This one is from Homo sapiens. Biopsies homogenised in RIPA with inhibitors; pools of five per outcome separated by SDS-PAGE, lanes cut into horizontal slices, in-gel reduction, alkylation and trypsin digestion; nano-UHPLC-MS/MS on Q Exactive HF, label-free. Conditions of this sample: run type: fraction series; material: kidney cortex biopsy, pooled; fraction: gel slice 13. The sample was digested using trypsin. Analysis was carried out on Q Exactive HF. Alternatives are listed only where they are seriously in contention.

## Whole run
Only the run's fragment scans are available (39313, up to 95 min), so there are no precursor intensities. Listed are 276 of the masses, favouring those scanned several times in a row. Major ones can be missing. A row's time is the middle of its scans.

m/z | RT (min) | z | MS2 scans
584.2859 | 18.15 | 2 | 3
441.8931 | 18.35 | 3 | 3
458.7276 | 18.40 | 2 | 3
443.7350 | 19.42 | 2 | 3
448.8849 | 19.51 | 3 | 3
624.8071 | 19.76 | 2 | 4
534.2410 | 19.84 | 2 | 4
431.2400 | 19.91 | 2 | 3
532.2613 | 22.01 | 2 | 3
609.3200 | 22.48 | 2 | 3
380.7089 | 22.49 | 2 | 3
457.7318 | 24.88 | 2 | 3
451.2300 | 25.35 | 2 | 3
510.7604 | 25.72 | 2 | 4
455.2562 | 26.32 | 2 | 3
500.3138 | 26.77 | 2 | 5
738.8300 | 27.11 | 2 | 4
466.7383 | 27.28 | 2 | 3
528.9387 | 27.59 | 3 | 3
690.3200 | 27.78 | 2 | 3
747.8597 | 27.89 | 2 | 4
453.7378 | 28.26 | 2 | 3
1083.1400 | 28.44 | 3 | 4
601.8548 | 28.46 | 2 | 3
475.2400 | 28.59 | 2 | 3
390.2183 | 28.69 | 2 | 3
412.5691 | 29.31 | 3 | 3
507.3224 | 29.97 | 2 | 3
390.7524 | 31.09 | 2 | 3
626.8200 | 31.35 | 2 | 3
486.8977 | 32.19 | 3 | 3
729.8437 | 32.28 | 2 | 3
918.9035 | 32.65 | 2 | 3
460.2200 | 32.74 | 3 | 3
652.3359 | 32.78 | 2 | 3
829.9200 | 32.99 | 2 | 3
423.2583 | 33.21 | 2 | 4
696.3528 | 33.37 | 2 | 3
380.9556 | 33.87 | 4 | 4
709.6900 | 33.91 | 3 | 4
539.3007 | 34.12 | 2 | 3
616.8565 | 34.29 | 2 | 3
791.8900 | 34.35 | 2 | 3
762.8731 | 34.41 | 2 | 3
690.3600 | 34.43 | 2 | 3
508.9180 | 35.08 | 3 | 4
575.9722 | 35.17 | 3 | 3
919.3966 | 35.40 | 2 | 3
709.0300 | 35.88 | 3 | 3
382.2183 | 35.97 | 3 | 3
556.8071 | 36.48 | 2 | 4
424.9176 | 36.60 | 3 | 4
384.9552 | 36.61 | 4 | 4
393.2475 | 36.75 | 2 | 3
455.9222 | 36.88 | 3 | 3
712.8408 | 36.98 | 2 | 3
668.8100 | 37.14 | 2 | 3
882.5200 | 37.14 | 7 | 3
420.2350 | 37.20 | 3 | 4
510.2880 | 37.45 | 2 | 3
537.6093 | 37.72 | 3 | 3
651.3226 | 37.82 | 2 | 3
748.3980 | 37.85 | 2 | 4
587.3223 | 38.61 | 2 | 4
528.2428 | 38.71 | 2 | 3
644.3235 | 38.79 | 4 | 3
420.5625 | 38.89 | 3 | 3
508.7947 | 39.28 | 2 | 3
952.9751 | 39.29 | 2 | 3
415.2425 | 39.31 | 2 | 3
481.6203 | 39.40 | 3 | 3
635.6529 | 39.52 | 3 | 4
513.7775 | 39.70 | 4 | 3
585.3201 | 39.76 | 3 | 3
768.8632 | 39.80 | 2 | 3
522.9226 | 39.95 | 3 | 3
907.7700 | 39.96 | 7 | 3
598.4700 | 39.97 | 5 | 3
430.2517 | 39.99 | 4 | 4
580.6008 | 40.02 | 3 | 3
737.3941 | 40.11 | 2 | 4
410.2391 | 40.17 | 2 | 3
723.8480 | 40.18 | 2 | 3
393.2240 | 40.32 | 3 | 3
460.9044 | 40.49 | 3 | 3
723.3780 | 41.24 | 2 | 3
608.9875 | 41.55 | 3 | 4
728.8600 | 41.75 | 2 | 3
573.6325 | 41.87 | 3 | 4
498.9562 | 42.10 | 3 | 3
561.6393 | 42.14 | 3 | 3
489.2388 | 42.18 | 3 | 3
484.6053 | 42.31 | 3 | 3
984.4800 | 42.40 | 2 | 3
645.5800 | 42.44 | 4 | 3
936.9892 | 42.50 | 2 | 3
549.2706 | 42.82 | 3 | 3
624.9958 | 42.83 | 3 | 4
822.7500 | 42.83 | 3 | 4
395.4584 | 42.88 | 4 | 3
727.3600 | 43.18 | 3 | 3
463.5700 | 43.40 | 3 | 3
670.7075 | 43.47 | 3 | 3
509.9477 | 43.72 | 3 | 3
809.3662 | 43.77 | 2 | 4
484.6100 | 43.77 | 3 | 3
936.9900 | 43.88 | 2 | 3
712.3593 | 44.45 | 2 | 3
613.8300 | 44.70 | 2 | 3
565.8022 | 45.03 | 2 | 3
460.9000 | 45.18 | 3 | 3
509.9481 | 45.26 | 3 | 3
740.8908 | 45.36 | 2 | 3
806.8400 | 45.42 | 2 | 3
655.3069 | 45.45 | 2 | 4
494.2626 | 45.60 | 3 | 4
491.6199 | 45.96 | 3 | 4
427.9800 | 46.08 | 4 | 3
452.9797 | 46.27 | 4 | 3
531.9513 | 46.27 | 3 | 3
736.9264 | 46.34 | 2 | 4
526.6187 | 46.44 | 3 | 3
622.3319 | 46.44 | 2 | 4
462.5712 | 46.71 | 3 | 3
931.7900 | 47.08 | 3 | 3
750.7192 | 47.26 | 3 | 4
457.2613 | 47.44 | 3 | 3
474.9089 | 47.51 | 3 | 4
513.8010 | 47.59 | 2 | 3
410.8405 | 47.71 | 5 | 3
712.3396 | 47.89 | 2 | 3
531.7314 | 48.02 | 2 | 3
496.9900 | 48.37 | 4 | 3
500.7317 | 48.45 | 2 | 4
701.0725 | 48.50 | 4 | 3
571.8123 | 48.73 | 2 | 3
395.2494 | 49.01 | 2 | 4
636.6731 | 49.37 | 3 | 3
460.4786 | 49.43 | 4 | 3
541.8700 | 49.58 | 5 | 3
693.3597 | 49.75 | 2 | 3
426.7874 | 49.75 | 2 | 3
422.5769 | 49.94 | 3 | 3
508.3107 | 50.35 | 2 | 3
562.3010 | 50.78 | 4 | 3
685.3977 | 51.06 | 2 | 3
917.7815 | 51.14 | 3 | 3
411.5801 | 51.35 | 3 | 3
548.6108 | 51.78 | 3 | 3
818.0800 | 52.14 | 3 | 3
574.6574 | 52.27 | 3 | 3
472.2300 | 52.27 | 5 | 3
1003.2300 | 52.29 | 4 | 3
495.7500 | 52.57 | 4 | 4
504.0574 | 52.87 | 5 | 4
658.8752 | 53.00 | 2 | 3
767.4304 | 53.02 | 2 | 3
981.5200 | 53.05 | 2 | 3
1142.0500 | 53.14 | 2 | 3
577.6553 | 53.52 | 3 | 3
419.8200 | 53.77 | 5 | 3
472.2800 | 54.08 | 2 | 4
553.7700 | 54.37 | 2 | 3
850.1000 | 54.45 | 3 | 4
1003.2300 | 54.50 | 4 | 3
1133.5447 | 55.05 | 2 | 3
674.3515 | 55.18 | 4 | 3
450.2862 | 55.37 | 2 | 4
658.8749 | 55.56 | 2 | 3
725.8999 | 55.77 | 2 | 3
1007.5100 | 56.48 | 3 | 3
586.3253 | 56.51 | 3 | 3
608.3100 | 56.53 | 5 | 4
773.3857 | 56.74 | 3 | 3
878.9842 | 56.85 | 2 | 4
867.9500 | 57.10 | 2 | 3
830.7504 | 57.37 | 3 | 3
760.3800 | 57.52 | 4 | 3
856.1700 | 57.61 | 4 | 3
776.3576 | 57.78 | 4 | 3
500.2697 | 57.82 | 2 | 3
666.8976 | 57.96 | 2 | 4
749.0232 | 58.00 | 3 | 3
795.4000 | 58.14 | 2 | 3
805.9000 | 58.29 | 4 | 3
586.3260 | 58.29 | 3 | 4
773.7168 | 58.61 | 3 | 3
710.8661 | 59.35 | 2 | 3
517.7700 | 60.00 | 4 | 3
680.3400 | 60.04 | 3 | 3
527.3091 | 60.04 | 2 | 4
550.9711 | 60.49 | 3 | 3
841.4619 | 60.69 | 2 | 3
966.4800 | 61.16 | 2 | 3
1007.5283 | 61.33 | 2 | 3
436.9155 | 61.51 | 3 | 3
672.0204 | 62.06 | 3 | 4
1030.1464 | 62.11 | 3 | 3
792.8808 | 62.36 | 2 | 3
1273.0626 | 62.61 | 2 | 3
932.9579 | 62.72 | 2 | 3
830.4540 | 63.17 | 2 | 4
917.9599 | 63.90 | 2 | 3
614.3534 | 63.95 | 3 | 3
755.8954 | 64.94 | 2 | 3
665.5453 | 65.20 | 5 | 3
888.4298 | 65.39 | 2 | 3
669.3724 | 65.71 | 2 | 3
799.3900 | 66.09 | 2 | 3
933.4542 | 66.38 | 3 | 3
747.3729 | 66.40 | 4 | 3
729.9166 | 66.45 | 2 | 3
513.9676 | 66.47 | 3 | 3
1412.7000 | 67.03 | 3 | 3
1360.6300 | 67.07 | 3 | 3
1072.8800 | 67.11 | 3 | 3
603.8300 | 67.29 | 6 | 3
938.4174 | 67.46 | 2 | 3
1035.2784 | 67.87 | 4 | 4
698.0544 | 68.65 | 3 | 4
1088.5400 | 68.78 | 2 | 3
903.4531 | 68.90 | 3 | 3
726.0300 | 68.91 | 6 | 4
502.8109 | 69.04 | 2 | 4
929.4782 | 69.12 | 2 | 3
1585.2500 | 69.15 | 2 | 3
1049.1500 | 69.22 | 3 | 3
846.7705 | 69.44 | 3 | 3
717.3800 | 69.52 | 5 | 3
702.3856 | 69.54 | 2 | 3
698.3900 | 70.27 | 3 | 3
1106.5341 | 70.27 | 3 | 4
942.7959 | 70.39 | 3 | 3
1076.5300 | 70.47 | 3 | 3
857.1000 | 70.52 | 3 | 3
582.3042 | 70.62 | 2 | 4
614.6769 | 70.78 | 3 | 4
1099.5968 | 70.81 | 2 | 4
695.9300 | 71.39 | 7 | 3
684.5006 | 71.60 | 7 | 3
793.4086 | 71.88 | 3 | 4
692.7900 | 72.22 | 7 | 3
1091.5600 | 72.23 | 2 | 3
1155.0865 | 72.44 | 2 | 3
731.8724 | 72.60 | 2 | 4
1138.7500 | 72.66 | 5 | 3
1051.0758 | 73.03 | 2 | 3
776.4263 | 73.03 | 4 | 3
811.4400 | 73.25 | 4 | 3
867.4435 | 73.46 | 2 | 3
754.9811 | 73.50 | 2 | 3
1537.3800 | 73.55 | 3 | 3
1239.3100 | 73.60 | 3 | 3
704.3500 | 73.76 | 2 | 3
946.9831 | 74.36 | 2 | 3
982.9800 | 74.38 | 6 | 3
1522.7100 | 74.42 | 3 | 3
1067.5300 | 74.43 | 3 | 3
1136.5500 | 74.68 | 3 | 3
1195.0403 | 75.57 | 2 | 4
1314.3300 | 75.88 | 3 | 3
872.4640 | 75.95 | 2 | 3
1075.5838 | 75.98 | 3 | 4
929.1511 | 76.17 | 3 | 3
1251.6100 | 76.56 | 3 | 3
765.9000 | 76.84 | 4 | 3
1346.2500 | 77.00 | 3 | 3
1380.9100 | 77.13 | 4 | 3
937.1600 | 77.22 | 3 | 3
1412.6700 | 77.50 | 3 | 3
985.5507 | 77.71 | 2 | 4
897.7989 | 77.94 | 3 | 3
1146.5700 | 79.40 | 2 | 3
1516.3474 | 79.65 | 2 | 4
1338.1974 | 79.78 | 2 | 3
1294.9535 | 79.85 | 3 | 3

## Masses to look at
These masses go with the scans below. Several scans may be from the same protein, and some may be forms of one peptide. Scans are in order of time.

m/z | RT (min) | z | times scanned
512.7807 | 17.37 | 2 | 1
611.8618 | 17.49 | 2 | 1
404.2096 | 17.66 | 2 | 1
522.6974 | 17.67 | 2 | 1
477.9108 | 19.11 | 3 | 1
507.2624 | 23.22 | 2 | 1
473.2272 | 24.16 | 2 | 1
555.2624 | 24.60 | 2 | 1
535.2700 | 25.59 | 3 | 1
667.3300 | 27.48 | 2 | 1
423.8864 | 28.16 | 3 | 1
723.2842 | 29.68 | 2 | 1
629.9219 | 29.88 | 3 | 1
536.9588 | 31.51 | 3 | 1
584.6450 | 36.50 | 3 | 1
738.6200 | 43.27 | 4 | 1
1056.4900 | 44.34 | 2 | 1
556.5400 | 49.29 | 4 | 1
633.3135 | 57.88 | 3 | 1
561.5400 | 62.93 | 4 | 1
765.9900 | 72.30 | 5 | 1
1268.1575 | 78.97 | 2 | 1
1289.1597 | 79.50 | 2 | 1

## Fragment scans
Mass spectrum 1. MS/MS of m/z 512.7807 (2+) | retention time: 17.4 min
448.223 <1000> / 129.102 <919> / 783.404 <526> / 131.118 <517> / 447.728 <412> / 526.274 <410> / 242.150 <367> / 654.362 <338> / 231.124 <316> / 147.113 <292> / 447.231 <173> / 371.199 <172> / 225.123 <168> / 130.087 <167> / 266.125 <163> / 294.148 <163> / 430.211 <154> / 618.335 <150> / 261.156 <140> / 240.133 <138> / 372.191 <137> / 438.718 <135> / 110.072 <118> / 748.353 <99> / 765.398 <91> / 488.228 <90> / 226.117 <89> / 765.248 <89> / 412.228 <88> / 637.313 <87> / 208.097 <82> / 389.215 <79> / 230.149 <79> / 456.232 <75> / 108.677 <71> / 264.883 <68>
Marked peaks:
- 110.072: imm H
- 129.102: y(1)-H2O
- 130.087: y(1)-NH3
- 147.113: y(1)
- 225.123: b(2)-NH3
- 242.150: b(2)
- 261.156: y(2)
- 266.125: int(HQ)
- 372.191: y(3)-NH3
- 389.215: y(3)
- 447.231: y(7)-H2O^2
- 447.728: y(7)-NH3^2
- 526.274: y(4)
- 618.335: b(5)-H2O
- 654.362: y(5)
- 765.398: y(6)-H2O
- 783.404: y(6)
Likeliest peptide: LQEKHQNK
Estimated probability: 0.99
Not ruled out: -
From: Ankyrin repeat and SAM domain-containing protein 4B (ANKS4B, Q8N8V4)

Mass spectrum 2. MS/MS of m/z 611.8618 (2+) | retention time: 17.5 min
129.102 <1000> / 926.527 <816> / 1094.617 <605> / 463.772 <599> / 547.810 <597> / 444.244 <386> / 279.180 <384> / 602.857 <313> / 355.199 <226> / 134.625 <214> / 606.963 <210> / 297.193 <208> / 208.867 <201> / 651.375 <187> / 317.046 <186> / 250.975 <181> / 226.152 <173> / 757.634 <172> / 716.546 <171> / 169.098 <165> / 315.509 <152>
Marked peaks:
- 129.102: y(1)-H2O
- 169.098: int(PA)
- 226.152: b(2)
- 279.180: b(3)-H2O
- 297.193: b(3)
- 355.199: int(PEK)
- 444.244: y(4)
- 463.772: y(8)^2
- 547.810: y(10)^2
- 602.857: parent-H2O^2
- 651.375: b(6)
- 926.527: y(8)
- 1094.617: y(10)
Likeliest peptide: KPAPEKKPAEK
Estimated probability: 0.99
Not ruled out: -
From: Large ribosomal subunit protein uL4 (RPL4, P36578)

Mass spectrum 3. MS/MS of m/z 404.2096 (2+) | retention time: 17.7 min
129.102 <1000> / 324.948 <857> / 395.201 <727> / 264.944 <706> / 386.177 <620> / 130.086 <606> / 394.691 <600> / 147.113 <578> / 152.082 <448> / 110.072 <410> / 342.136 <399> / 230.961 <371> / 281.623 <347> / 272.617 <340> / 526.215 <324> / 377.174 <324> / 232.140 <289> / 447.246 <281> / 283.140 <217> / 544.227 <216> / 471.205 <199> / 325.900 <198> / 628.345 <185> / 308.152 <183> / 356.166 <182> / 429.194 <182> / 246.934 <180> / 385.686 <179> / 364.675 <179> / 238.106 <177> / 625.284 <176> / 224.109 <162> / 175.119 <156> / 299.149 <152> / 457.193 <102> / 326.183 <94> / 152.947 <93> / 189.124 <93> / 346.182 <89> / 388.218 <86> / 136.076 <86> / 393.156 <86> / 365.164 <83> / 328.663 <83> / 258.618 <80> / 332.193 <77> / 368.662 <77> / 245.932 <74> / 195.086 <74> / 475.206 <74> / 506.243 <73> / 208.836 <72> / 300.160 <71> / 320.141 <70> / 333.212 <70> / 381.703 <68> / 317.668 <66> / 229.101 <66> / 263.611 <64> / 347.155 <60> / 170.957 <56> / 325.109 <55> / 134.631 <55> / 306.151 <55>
Marked peaks:
- 110.072: imm H
- 129.102: y(1)-H2O
- 130.086: y(1)-NH3
- 147.113: y(1)
- 152.082: a(1)
- 229.101: b(4)-H2O^2
- 238.106: b(4)^2
- 272.617: b(5)-H2O^2
- 281.623: b(5)^2
- 320.141: b(3)-H2O
- 333.212: y(3)
- 395.201: parent-H2O^2
- 457.193: b(4)-H2O
- 475.206: b(4)
- 544.227: b(5)-H2O
- 628.345: y(6)
Likeliest peptide: [Acetyl]-HGTHSVK
Estimated probability: 0.60
Not ruled out: -
From: Tubulointerstitial nephritis antigen-like (TINAGL1, Q9GZM7), if the peptide is right

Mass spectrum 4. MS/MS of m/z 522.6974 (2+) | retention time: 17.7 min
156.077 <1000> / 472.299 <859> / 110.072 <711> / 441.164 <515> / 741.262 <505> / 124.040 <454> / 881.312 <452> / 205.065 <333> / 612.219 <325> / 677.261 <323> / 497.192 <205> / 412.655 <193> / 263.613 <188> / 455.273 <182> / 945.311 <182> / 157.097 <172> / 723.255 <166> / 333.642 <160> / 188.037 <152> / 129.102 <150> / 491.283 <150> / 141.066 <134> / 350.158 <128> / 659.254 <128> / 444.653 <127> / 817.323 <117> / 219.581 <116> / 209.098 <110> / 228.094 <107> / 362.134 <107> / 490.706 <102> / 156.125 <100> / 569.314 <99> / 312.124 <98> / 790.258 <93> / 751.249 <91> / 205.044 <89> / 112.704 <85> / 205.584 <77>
Marked peaks:
- 110.072: imm H
- 129.102: a(2)
- 156.077: y(1)
- 157.097: b(2)
- 205.065: int(GM[Oxidation])
- 350.158: y(3)
- 412.655: y(7)-CH4SO^2
- 444.653: y(7)^2
- 497.192: y(4)
- 612.219: y(5)
- 677.261: y(6)-CH4SO
- 723.255: y(6)-H2O
- 741.262: y(6)
- 945.311: y(8)
Likeliest peptide: VGM[Oxidation]EDM[Oxidation]GHH
Estimated probability: 0.99
Not ruled out: -
From: Tubulointerstitial nephritis antigen-like (TINAGL1, Q9GZM7)

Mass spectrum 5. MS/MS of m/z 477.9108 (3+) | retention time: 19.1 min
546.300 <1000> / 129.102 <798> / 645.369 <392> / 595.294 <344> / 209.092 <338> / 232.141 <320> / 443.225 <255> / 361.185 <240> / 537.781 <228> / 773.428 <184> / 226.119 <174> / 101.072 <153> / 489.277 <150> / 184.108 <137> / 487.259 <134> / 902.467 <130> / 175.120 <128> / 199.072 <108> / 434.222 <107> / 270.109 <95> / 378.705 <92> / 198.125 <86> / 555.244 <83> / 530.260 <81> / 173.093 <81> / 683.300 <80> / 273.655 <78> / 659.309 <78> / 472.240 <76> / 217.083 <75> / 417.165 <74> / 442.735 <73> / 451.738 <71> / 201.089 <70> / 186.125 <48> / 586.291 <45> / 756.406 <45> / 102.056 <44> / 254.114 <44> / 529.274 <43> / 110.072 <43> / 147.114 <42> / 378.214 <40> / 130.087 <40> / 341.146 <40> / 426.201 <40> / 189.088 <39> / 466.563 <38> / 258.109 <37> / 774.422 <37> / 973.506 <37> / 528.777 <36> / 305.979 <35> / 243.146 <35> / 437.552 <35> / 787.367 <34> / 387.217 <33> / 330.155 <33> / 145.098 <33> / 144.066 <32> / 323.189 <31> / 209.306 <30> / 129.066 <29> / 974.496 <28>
Marked peaks:
- 101.072: imm Q
- 102.056: imm E
- 145.098: int(TA-CO)
- 173.093: int(TA)
- 175.120: y(1)
- 186.125: int(GK)
- 189.088: int(DT-CO)
- 199.072: int(DT-H2O)
- 201.089: int(AE)
- 217.083: int(DT)
- 226.119: b(2)-NH3
- 232.141: y(2)
- 243.146: b(2)
- 258.109: int(EQ)
- 273.655: y(5)^2
- 323.189: y(6)^2
- 330.155: b(6)^2
- 341.146: b(3)-NH3
- 361.185: y(3)
- 378.214: y(7)-H2O^2
- 378.705: y(7)-NH3^2
- 387.217: y(7)^2
- 417.165: int(DTAE)
- 442.735: y(8)-H2O^2
- 443.225: y(8)-NH3^2
- 451.738: y(8)^2
- 472.240: parent-NH3^3
- 487.259: y(9)^2
- 489.277: y(4)
- 528.777: y(10)-H2O^2
- 529.274: y(5)-NH3
- 530.260: b(5)
- 537.781: y(10)^2
- 546.300: y(5)
- 586.291: y(11)-H2O^2
- 595.294: y(11)^2
- 645.369: y(6)
- 659.309: b(6)
- 756.406: y(7)-NH3
- 773.428: y(7)
- 787.367: b(7)
- 902.467: y(8)
- 973.506: y(9)
Likeliest peptide: NKDTAEQVGKEGR
Estimated probability: 0.95
Not ruled out: -
From: Ankyrin repeat and SAM domain-containing protein 4B (ANKS4B, Q8N8V4)

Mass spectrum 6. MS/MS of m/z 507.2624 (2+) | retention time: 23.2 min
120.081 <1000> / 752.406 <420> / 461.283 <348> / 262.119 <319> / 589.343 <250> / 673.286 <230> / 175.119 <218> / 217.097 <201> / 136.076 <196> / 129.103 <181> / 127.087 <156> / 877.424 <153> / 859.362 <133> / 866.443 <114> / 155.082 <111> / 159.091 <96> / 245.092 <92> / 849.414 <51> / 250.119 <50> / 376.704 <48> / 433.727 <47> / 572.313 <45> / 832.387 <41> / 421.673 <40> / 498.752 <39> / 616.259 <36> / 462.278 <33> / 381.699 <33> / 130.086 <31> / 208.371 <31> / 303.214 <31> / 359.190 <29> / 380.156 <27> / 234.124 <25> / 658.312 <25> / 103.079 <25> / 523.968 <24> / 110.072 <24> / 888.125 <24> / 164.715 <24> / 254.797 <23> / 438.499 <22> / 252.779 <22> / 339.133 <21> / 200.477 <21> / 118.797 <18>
Marked peaks:
- 120.081: imm F
- 136.076: imm Y
- 175.119: y(1)
- 234.124: a(2)
- 245.092: b(2)-NH3
- 262.119: b(2)
- 303.214: y(2)
- 376.704: y(6)^2
- 433.727: y(7)^2
- 461.283: y(4)
- 498.752: parent-NH3^2
- 572.313: y(5)-NH3
- 589.343: y(5)
- 752.406: y(6)
- 849.414: y(7)-NH3
- 866.443: y(7)
Likeliest peptide: FNYQGTKR
Estimated probability: 0.99
Not ruled out: -
From: BOS complex subunit NCLN (NCLN, Q969V3)

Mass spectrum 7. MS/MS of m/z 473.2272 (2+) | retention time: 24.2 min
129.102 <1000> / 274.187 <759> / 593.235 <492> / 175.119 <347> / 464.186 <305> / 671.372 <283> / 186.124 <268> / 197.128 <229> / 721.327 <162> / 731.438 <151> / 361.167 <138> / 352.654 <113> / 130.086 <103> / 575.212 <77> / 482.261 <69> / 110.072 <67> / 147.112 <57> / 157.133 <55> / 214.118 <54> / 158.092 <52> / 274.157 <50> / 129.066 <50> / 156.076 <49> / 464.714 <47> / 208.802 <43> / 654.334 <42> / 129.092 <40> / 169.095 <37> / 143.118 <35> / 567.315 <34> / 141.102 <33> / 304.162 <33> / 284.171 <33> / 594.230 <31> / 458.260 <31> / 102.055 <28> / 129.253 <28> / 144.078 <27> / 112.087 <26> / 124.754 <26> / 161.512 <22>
Marked peaks:
- 102.055: imm E
- 112.087: imm R-NH3
- 158.092: y(1)-NH3
- 175.119: y(1)
- 197.128: a(2)
- 304.162: y(2)
- 352.654: y(5)-NH3^2
- 361.167: y(5)^2
- 464.186: y(3)
- 464.714: parent-NH3^2
- 482.261: b(4)
- 593.235: y(4)
- 721.327: y(5)
Likeliest peptide: [Gln->pyro-Glu]-QIKEC[Carbamidomethyl]ER
Estimated probability: 0.99
Not ruled out: -
From: Ankyrin repeat and SAM domain-containing protein 4B (ANKS4B, Q8N8V4)

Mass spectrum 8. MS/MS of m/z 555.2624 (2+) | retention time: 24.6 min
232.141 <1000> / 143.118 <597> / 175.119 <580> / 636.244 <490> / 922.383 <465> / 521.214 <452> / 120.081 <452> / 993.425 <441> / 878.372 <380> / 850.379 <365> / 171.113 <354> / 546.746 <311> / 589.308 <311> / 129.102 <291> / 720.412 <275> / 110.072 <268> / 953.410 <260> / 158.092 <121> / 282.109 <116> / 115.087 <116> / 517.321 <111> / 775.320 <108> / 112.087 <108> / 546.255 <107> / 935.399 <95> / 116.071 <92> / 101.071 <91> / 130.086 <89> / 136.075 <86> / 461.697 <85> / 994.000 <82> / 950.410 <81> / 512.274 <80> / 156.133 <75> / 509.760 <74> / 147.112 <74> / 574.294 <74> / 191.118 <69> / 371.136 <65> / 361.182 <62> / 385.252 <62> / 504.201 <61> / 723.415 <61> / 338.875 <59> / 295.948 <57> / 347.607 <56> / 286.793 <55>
Marked peaks:
- 112.087: imm R-NH3
- 120.081: imm F
- 143.118: a(2)
- 158.092: y(1)-NH3
- 171.113: b(2)
- 175.119: y(1)
- 232.141: y(2)
- 361.182: y(3)
- 461.697: y(7)-NH3^2
- 521.214: y(4)
- 546.255: parent-H2O^2
- 546.746: parent-NH3^2
- 589.308: b(5)
- 636.244: y(5)
- 775.320: y(6)-NH3
- 878.372: b(7)
- 922.383: y(7)-NH3
- 935.399: b(8)
- 993.425: y(8)-NH3
Likeliest peptide: VAFRDC[Carbamidomethyl]EGR
Estimated probability: 0.99
Not ruled out: -
From: Fascin (FSCN1, Q16658)

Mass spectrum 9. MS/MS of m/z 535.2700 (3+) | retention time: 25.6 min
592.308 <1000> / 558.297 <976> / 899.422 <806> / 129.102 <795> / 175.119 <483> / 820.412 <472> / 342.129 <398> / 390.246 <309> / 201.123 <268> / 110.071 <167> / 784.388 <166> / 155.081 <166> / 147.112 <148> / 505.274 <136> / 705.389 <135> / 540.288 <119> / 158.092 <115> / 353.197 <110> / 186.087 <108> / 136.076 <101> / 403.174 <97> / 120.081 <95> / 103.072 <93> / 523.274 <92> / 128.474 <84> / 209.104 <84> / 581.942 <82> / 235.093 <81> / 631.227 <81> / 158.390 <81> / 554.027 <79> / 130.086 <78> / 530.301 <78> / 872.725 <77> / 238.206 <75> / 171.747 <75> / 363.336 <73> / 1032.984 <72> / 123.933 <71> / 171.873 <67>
Marked peaks:
- 158.092: y(1)-NH3
- 175.119: y(1)
- 201.123: int(IS)
- 342.129: int(PED)
- 353.197: y(6)^2
- 390.246: y(3)
- 505.274: y(4)
- 530.301: a(5)
- 540.288: b(5)-H2O
- 558.297: b(5)
- 592.308: y(5)
- 705.389: y(6)
- 784.388: b(7)
- 820.412: y(7)
- 899.422: b(8)
Likeliest peptide: NRISSPEDISDSKR
Estimated probability: 0.90
Not ruled out: -
From: Ankyrin repeat and SAM domain-containing protein 4B (ANKS4B, Q8N8V4)

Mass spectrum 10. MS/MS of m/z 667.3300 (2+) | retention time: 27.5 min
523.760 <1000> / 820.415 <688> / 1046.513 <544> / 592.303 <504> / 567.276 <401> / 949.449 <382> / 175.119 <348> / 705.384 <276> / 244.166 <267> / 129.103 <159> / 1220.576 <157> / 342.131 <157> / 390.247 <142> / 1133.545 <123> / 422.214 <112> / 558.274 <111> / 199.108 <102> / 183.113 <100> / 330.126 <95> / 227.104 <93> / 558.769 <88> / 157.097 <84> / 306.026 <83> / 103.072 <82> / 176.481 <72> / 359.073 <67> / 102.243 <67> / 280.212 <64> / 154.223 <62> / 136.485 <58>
Against scan 9, this peptide measures about 270.14 Da lighter. Recurring here: that scan's y(1), y(3), y(5), y(6) and y(7).
Marked peaks:
- 175.119: y(1)
- 183.113: b(2)-H2O
- 199.108: int(PE-CO)
- 227.104: int(PE)
- 342.131: int(PED)
- 390.247: y(3)
- 523.760: y(9)^2
- 558.274: y(10)-H2O^2
- 567.276: y(10)^2
- 592.303: y(5)
- 705.384: y(6)
- 820.415: y(7)
- 1046.513: y(9)
- 1133.545: y(10)
- 1220.576: y(11)
Likeliest peptide: ISSPEDISDSKR
Estimated probability: 0.90
Not ruled out: -
From: Ankyrin repeat and SAM domain-containing protein 4B (ANKS4B, Q8N8V4)

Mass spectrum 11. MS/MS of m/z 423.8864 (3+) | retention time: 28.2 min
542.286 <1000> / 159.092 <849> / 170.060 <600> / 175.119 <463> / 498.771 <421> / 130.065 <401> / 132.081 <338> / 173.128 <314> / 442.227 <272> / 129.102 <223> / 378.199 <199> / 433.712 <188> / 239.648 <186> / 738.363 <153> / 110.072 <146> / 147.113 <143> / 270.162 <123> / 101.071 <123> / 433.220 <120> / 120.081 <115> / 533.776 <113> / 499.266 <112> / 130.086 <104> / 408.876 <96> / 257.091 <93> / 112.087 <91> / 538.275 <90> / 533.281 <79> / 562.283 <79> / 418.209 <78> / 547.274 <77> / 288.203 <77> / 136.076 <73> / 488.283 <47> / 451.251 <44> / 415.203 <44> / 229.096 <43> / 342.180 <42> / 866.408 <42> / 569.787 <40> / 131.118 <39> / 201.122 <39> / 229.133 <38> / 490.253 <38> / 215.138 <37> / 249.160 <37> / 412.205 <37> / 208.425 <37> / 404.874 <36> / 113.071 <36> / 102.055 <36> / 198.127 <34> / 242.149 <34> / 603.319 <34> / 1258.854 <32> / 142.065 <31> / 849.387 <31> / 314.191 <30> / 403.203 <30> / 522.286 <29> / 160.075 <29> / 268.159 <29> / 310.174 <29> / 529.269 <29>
Marked peaks:
- 101.071: imm Q
- 102.055: imm E
- 110.072: imm H
- 112.087: imm R-NH3
- 159.092: imm W
- 173.128: int(SL-CO)
- 175.119: y(1)
- 201.122: int(SL)
- 242.149: int(LQ)
- 270.162: y(4)^2
- 314.191: y(2)-NH3
- 378.199: y(6)^2
- 418.209: parent-NH3^3
- 433.220: y(7)-H2O^2
- 433.712: y(7)-NH3^2
- 442.227: y(7)^2
- 451.251: y(3)-NH3
- 490.253: y(8)-NH3^2
- 498.771: y(8)^2
- 522.286: y(4)-NH3
- 533.281: y(9)-H2O^2
- 533.776: y(9)-NH3^2
- 542.286: y(9)^2
- 738.363: y(6)-NH3
Likeliest peptide: WSLQSEAHRR
Estimated probability: 0.99
Not ruled out: -
From: Fascin (FSCN1, Q16658)

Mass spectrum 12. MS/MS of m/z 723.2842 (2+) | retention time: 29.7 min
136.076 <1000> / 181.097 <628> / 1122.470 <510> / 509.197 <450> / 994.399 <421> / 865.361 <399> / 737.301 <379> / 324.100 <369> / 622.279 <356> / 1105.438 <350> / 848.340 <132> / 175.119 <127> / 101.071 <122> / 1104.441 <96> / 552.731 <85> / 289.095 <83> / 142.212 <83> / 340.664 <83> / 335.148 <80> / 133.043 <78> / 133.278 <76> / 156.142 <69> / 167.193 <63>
Marked peaks:
- 101.071: imm Q
- 133.043: imm C(cam)
- 136.076: imm Y
- 175.119: y(1)
- 289.095: int(C[Carbamidomethyl]Q)
- 324.100: b(2)
- 335.148: y(2)
- 509.197: y(3)
- 552.731: y(8)-H2O^2
- 622.279: y(4)
- 737.301: y(5)
- 848.340: y(6)-NH3
- 865.361: y(6)
- 994.399: y(7)
- 1104.441: y(8)-H2O
- 1105.438: y(8)-NH3
- 1122.470: y(8)
Likeliest peptide: YC[Carbamidomethyl]QEQDLC[Propionamide]C[Carbamidomethyl]R
Estimated probability: 0.90
Not ruled out: -
From: Tubulointerstitial nephritis antigen-like (TINAGL1, Q9GZM7)

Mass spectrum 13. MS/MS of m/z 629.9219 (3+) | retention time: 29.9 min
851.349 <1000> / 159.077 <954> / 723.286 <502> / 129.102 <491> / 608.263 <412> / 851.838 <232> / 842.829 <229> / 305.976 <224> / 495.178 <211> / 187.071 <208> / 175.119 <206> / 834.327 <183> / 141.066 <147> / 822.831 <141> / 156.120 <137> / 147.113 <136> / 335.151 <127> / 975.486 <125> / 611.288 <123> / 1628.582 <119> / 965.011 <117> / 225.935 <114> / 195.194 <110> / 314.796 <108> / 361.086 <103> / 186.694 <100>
Marked peaks:
- 159.077: a(2)
- 175.119: y(1)
- 187.071: b(2)
- 335.151: y(2)
- 495.178: y(3)
- 608.263: y(4)
- 723.286: y(5)
- 822.831: y(12)^2
- 834.327: y(6)-NH3
- 842.829: y(13)-NH3^2
- 851.349: y(6)
Likeliest peptide: DAGGRYC[Carbamidomethyl]QEQDLC[Carbamidomethyl]C[Carbamidomethyl]R
Estimated probability: 0.99
Not ruled out: -
From: Tubulointerstitial nephritis antigen-like (TINAGL1, Q9GZM7)

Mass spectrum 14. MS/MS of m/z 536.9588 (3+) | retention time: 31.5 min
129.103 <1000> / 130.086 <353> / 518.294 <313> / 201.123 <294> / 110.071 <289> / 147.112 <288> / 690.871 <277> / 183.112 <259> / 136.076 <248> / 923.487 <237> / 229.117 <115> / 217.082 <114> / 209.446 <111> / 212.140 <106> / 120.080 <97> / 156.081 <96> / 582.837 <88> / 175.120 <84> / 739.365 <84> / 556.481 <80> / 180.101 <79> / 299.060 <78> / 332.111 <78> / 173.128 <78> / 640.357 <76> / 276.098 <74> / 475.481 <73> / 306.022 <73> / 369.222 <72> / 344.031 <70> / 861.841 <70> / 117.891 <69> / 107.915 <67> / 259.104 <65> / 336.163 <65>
Marked peaks:
- 129.103: y(1)-H2O
- 130.086: y(1)-NH3
- 136.076: imm Y
- 147.112: y(1)
- 201.123: a(2)
- 217.082: int(DT)
- 229.117: b(2)
- 259.104: int(GNS)
- 518.294: y(5)
- 582.837: y(10)^2
- 640.357: y(11)^2
- 690.871: y(12)^2
- 923.487: y(8)
Likeliest peptide: LDTDLKNYKGNSIK
Estimated probability: 0.90
Not ruled out: -
From: COP9 signalosome complex subunit 1 (GPS1, Q13098)

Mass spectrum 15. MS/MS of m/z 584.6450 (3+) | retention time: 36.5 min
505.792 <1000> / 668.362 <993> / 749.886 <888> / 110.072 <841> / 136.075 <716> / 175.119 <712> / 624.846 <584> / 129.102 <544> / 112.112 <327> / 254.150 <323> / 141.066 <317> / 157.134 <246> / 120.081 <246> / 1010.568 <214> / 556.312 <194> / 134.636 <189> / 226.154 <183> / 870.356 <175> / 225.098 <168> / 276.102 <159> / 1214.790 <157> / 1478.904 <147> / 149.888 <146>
Marked peaks: none
Likeliest peptide: unknown

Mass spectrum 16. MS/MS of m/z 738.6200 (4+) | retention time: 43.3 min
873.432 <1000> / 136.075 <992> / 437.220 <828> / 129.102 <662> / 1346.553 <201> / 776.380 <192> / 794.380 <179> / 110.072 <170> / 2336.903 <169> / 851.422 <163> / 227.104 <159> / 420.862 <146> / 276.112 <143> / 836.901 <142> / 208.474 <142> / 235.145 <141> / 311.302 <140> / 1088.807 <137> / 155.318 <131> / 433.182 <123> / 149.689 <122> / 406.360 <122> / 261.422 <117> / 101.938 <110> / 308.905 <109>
Marked peaks:
- 110.072: imm H
- 129.102: y(1)-H2O
- 136.075: imm Y
- 227.104: int(PE)
- 235.145: a(2)
- 437.220: y(7)^2
- 776.380: y(6)
- 794.380: b(13)^2
- 873.432: y(7)
Likeliest peptide: YVLHC[Carbamidomethyl]QGTEEEKILYLTPEQEKDK via the M+1 peak
Estimated probability: 0.60
Not ruled out: -
From: Eukaryotic peptide chain release factor subunit 1 (ETF1, P62495), if the peptide is right

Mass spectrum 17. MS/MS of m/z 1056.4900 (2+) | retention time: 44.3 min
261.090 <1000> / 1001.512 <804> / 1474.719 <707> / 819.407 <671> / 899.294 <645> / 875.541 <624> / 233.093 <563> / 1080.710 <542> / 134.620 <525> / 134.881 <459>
Marked peaks:
- 233.093: a(2)
- 261.090: b(2)
- 819.407: y(14)^2
- 1001.512: y(8)
- 1474.719: y(13)
Likeliest peptide: MEVDYSATVDQRLPEC[Carbamidomethyl]AK
Estimated probability: 0.60
Not ruled out: -
From: 26S proteasome non-ATPase regulatory subunit 12 (PSMD12, O00232), if the peptide is right

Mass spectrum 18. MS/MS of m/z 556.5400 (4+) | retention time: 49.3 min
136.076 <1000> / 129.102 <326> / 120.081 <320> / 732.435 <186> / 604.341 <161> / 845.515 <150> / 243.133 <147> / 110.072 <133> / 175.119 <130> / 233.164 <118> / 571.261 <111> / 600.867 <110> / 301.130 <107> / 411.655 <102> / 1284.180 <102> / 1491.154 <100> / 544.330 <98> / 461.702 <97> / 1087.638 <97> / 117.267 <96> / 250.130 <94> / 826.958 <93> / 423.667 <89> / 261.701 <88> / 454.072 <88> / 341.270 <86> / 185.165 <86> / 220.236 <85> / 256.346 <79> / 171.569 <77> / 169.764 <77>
Marked peaks:
- 110.072: imm H
- 136.076: imm Y
- 175.119: y(1)
- 243.133: int(LE)
- 301.130: b(2)
- 544.330: y(9)^2
- 571.261: b(5)
- 600.867: y(10)^2
- 604.341: y(5)
- 732.435: y(6)
- 826.958: y(14)^2
- 845.515: y(7)
- 1087.638: y(9)
Likeliest peptide: YHQAASDSYLELLKEATKR
Estimated probability: 0.90
Not ruled out: -
From: Ankyrin repeat and SAM domain-containing protein 4B (ANKS4B, Q8N8V4)

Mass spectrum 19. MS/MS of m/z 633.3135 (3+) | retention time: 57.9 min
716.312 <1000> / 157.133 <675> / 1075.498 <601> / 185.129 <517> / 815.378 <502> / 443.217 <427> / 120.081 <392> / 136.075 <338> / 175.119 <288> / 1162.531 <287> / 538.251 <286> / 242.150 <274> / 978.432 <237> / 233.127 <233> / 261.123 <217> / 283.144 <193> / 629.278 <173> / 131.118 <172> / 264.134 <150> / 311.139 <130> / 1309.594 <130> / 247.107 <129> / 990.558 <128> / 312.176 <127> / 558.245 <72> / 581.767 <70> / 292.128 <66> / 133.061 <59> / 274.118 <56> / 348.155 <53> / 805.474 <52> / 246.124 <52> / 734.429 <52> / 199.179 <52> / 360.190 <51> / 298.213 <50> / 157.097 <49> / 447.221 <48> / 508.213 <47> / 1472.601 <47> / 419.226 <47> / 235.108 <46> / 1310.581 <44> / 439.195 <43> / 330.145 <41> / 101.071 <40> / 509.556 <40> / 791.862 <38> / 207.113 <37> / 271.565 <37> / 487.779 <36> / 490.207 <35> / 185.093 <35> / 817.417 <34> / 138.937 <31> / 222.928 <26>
Marked peaks:
- 101.071: imm Q
- 120.081: imm F
- 136.075: imm Y
- 157.097: int(SP-CO)
- 157.133: a(2)
- 175.119: y(1)
- 185.093: int(SP)
- 185.129: b(2)
- 207.113: int(FS-CO)
- 233.127: int(PY-CO)
- 235.108: int(FS)
- 242.150: int(IQ)
- 261.123: int(PY)
- 264.134: int(QY-CO)
- 283.144: int(YF-CO)
- 292.128: int(QY)
- 298.213: b(3)
- 311.139: int(YF)
- 312.176: y(2)
- 330.145: int(SPY-H2O)
- 348.155: int(SPY)
- 360.190: int(PYV)
- 439.195: int(QYF)
- 443.217: y(3)
- 447.221: int(SPYV)
- 538.251: y(9)^2
- 558.245: y(4)
- 581.767: y(10)^2
- 629.278: y(5)
- 716.312: y(6)
- 791.862: y(13)-H2O^2
- 815.378: y(7)
- 978.432: y(8)
- 1075.498: y(9)
- 1162.531: y(10)
- 1309.594: y(11)
Likeliest peptide: ALIQYFSPYVSADMHR
Estimated probability: 0.99
Not ruled out: -
From: COP9 signalosome complex subunit 1 (GPS1, Q13098)

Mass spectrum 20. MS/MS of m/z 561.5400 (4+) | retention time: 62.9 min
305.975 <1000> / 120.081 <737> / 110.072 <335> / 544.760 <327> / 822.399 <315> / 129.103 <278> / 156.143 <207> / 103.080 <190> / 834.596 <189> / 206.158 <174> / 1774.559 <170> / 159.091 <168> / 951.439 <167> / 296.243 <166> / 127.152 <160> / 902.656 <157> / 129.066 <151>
Marked peaks:
- 110.072: imm H
- 120.081: imm F
- 129.066: b(2)
- 159.091: imm W
- 544.760: y(8)^2
- 822.399: y(6)
- 951.439: y(7)
Likeliest peptide: AGDKLQVLDTLHEGWWFAR via the M+1 peak
Estimated probability: 0.55
Not ruled out: -
From: Tyrosine-protein kinase FRK (FRK, P42685), if the peptide is right

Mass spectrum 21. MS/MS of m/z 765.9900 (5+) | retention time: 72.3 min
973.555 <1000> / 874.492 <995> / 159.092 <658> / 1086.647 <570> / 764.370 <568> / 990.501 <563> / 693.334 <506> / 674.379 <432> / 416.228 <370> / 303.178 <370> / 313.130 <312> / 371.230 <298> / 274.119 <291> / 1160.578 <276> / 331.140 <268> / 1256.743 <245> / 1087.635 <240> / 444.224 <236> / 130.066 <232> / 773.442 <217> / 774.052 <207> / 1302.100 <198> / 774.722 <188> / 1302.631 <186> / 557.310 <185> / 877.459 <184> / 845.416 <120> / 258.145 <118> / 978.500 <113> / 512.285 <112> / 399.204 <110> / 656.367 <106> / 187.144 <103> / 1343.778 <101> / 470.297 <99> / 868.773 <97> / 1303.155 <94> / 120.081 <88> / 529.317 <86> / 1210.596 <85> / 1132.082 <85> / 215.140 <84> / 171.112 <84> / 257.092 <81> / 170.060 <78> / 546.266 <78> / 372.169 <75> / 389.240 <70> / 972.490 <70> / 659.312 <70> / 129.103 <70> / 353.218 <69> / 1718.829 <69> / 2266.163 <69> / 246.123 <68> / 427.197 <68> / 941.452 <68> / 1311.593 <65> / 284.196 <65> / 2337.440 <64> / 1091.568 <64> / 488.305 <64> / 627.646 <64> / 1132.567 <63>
Marked peaks:
- 120.081: imm F
- 159.092: imm W
- 284.196: int(IAV)
- 303.178: y(2)
- 372.169: b(3)
- 546.266: y(4)
- 627.646: b(17)^3
- 693.334: y(5)
- 764.370: y(6)
- 774.052: b(21)^3
- 845.416: b(23)^3
- 877.459: y(7)
- 978.500: y(8)
- 990.501: b(18)^2
- 1091.568: y(9)
- 1132.082: b(20)^2
- 1160.578: b(21)^2
- 1302.631: b(24)-NH3^2
Likeliest peptide: YAHLSARPADEIAVDRDVPWGVDSLITLAFQDQR via the M+1 peak
Estimated probability: 0.40
Not ruled out: -
From: Fascin (FSCN1, Q16658), if the peptide is right

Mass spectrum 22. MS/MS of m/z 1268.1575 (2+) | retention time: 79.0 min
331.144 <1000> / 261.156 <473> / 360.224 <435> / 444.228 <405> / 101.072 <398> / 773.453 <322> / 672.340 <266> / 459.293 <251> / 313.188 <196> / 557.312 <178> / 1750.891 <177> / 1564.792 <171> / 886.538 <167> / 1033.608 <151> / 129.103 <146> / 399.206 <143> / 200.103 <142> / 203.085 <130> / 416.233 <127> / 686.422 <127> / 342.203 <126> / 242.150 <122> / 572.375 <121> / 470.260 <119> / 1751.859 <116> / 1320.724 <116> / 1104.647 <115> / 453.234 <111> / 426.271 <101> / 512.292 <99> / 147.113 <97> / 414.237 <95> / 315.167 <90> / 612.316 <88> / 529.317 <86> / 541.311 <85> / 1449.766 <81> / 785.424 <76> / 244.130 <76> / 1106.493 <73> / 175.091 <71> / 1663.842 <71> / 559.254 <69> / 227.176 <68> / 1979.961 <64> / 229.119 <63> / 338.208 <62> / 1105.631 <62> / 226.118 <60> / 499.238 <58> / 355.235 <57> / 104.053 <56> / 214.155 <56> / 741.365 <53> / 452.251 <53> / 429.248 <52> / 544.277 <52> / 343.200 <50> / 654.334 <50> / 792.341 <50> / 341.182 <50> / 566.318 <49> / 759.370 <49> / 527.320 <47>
Marked peaks:
- 101.072: imm Q
- 104.053: imm M
- 129.103: y(1)-H2O
- 147.113: y(1)
- 175.091: a(2)
- 200.103: int(AQ)
- 203.085: b(2)
- 214.155: int(QL-CO)
- 227.176: int(LL)
- 229.119: int(LD)
- 242.150: int(QL)
- 244.130: y(2)-NH3
- 261.156: y(2)
- 313.188: int(AQL)
- 315.167: int(LSN)
- 331.144: b(3)
- 342.203: int(LLD)
- 343.200: y(3)-NH3
- 355.235: int(QLL)
- 360.224: y(3)
- 414.237: int(SNLV)
- 416.233: a(4)
- 426.271: int(AQLL)
- 444.228: b(4)
- 459.293: y(4)
- 470.260: int(QLLD)
- 529.317: a(5)
- 557.312: b(5)
- 572.375: y(5)
- 654.334: b(6)-H2O
- 672.340: b(6)
- 686.422: y(6)
- 773.453: y(7)
- 785.424: b(7)
- 886.538: y(8)
- 1033.608: y(9)
- 1104.647: y(10)
- 1320.724: y(12)
- 1449.766: y(13)
- 1564.792: y(14)
- 1663.842: y(15)
- 1750.891: y(16)
Likeliest peptide: MAQLLDLSVDESEAFLSNLVVNK
Estimated probability: 0.99
Not ruled out: -
From: 26S proteasome non-ATPase regulatory subunit 12 (PSMD12, O00232)

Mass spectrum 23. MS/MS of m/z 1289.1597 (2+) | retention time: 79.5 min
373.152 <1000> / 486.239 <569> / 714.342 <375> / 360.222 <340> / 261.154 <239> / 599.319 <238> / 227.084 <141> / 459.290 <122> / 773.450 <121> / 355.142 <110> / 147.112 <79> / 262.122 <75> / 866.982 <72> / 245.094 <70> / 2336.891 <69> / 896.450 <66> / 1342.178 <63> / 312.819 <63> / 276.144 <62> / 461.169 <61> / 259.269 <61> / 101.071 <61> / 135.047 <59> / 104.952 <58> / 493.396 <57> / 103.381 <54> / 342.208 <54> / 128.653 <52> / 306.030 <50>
Marked peaks:
- 101.071: imm Q
- 147.112: y(1)
- 227.084: b(2)-H2O
- 245.094: b(2)
- 261.154: y(2)
- 355.142: b(3)-H2O
- 360.222: y(3)
- 373.152: b(3)
- 459.290: y(4)
- 486.239: b(4)
- 599.319: b(5)
- 714.342: b(6)
- 773.450: y(7)
- 896.450: b(8)-H2O
Likeliest peptide: [Acetyl]-MAQLLDLSVDESEAFLSNLVVNK
Estimated probability: 0.40
Not ruled out: -
From: 26S proteasome non-ATPase regulatory subunit 12 (PSMD12, O00232), if the peptide is right

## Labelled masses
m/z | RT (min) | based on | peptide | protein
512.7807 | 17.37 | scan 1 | LQEKHQNK | ANKS4B
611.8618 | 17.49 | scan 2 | KPAPEKKPAEK | RPL4
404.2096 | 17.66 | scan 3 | [Acetyl]-HGTHSVK (uncertain) | TINAGL1, if the peptide is right
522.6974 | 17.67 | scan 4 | VGM[Oxidation]EDM[Oxidation]GHH | TINAGL1
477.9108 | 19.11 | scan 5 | NKDTAEQVGKEGR | ANKS4B
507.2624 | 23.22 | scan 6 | FNYQGTKR | NCLN
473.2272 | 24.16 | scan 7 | [Gln->pyro-Glu]-QIKEC[Carbamidomethyl]ER | ANKS4B
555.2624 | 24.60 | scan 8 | VAFRDC[Carbamidomethyl]EGR | FSCN1
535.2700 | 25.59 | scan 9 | NRISSPEDISDSKR | ANKS4B
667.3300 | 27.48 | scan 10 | ISSPEDISDSKR | ANKS4B
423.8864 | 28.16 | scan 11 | WSLQSEAHRR | FSCN1
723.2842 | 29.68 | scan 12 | YC[Carbamidomethyl]QEQDLC[Propionamide]C[Carbamidomethyl]R | TINAGL1
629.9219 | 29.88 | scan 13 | DAGGRYC[Carbamidomethyl]QEQDLC[Carbamidomethyl]C[Carbamidomethyl]R | TINAGL1
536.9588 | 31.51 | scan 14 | LDTDLKNYKGNSIK | GPS1
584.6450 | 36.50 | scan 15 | unlabelled | -
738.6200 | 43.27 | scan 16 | YVLHC[Carbamidomethyl]QGTEEEKILYLTPEQEKDK via the M+1 peak (uncertain) | ETF1, if the peptide is right
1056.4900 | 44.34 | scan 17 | MEVDYSATVDQRLPEC[Carbamidomethyl]AK (uncertain) | PSMD12, if the peptide is right
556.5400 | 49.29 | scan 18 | YHQAASDSYLELLKEATKR | ANKS4B
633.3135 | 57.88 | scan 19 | ALIQYFSPYVSADMHR | GPS1
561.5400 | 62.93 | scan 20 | AGDKLQVLDTLHEGWWFAR via the M+1 peak (uncertain) | FRK, if the peptide is right
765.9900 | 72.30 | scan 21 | YAHLSARPADEIAVDRDVPWGVDSLITLAFQDQR via the M+1 peak (only a guess) | FSCN1, if the peptide is right
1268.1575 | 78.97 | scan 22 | MAQLLDLSVDESEAFLSNLVVNK | PSMD12
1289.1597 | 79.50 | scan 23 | [Acetyl]-MAQLLDLSVDESEAFLSNLVVNK (only a guess) | PSMD12, if the peptide is right

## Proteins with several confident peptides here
- Scans 1, 5, 7, 9, 10 and 18: 6 peptides of Ankyrin repeat and SAM domain-containing protein 4B (ANKS4B, Q8N8V4). These scans cover residues 5-23, 146-160, 212-224 and 279-292 of its 417 residues.
- Scans 4, 12 and 13: 3 peptides of Tubulointerstitial nephritis antigen-like (TINAGL1, Q9GZM7). These scans cover residues 42-56 and 459-467 of its 467 residues. Scan 3 may belong here too.
- Scans 8 and 11: 2 peptides of Fascin (FSCN1, Q16658). These scans cover residues 101-110 and 221-229 of its 493 residues. Scan 21 may belong here too.
- Scans 14 and 19: 2 peptides of COP9 signalosome complex subunit 1 (GPS1, Q13098). These scans cover residues 145-158 and 373-388 of its 491 residues.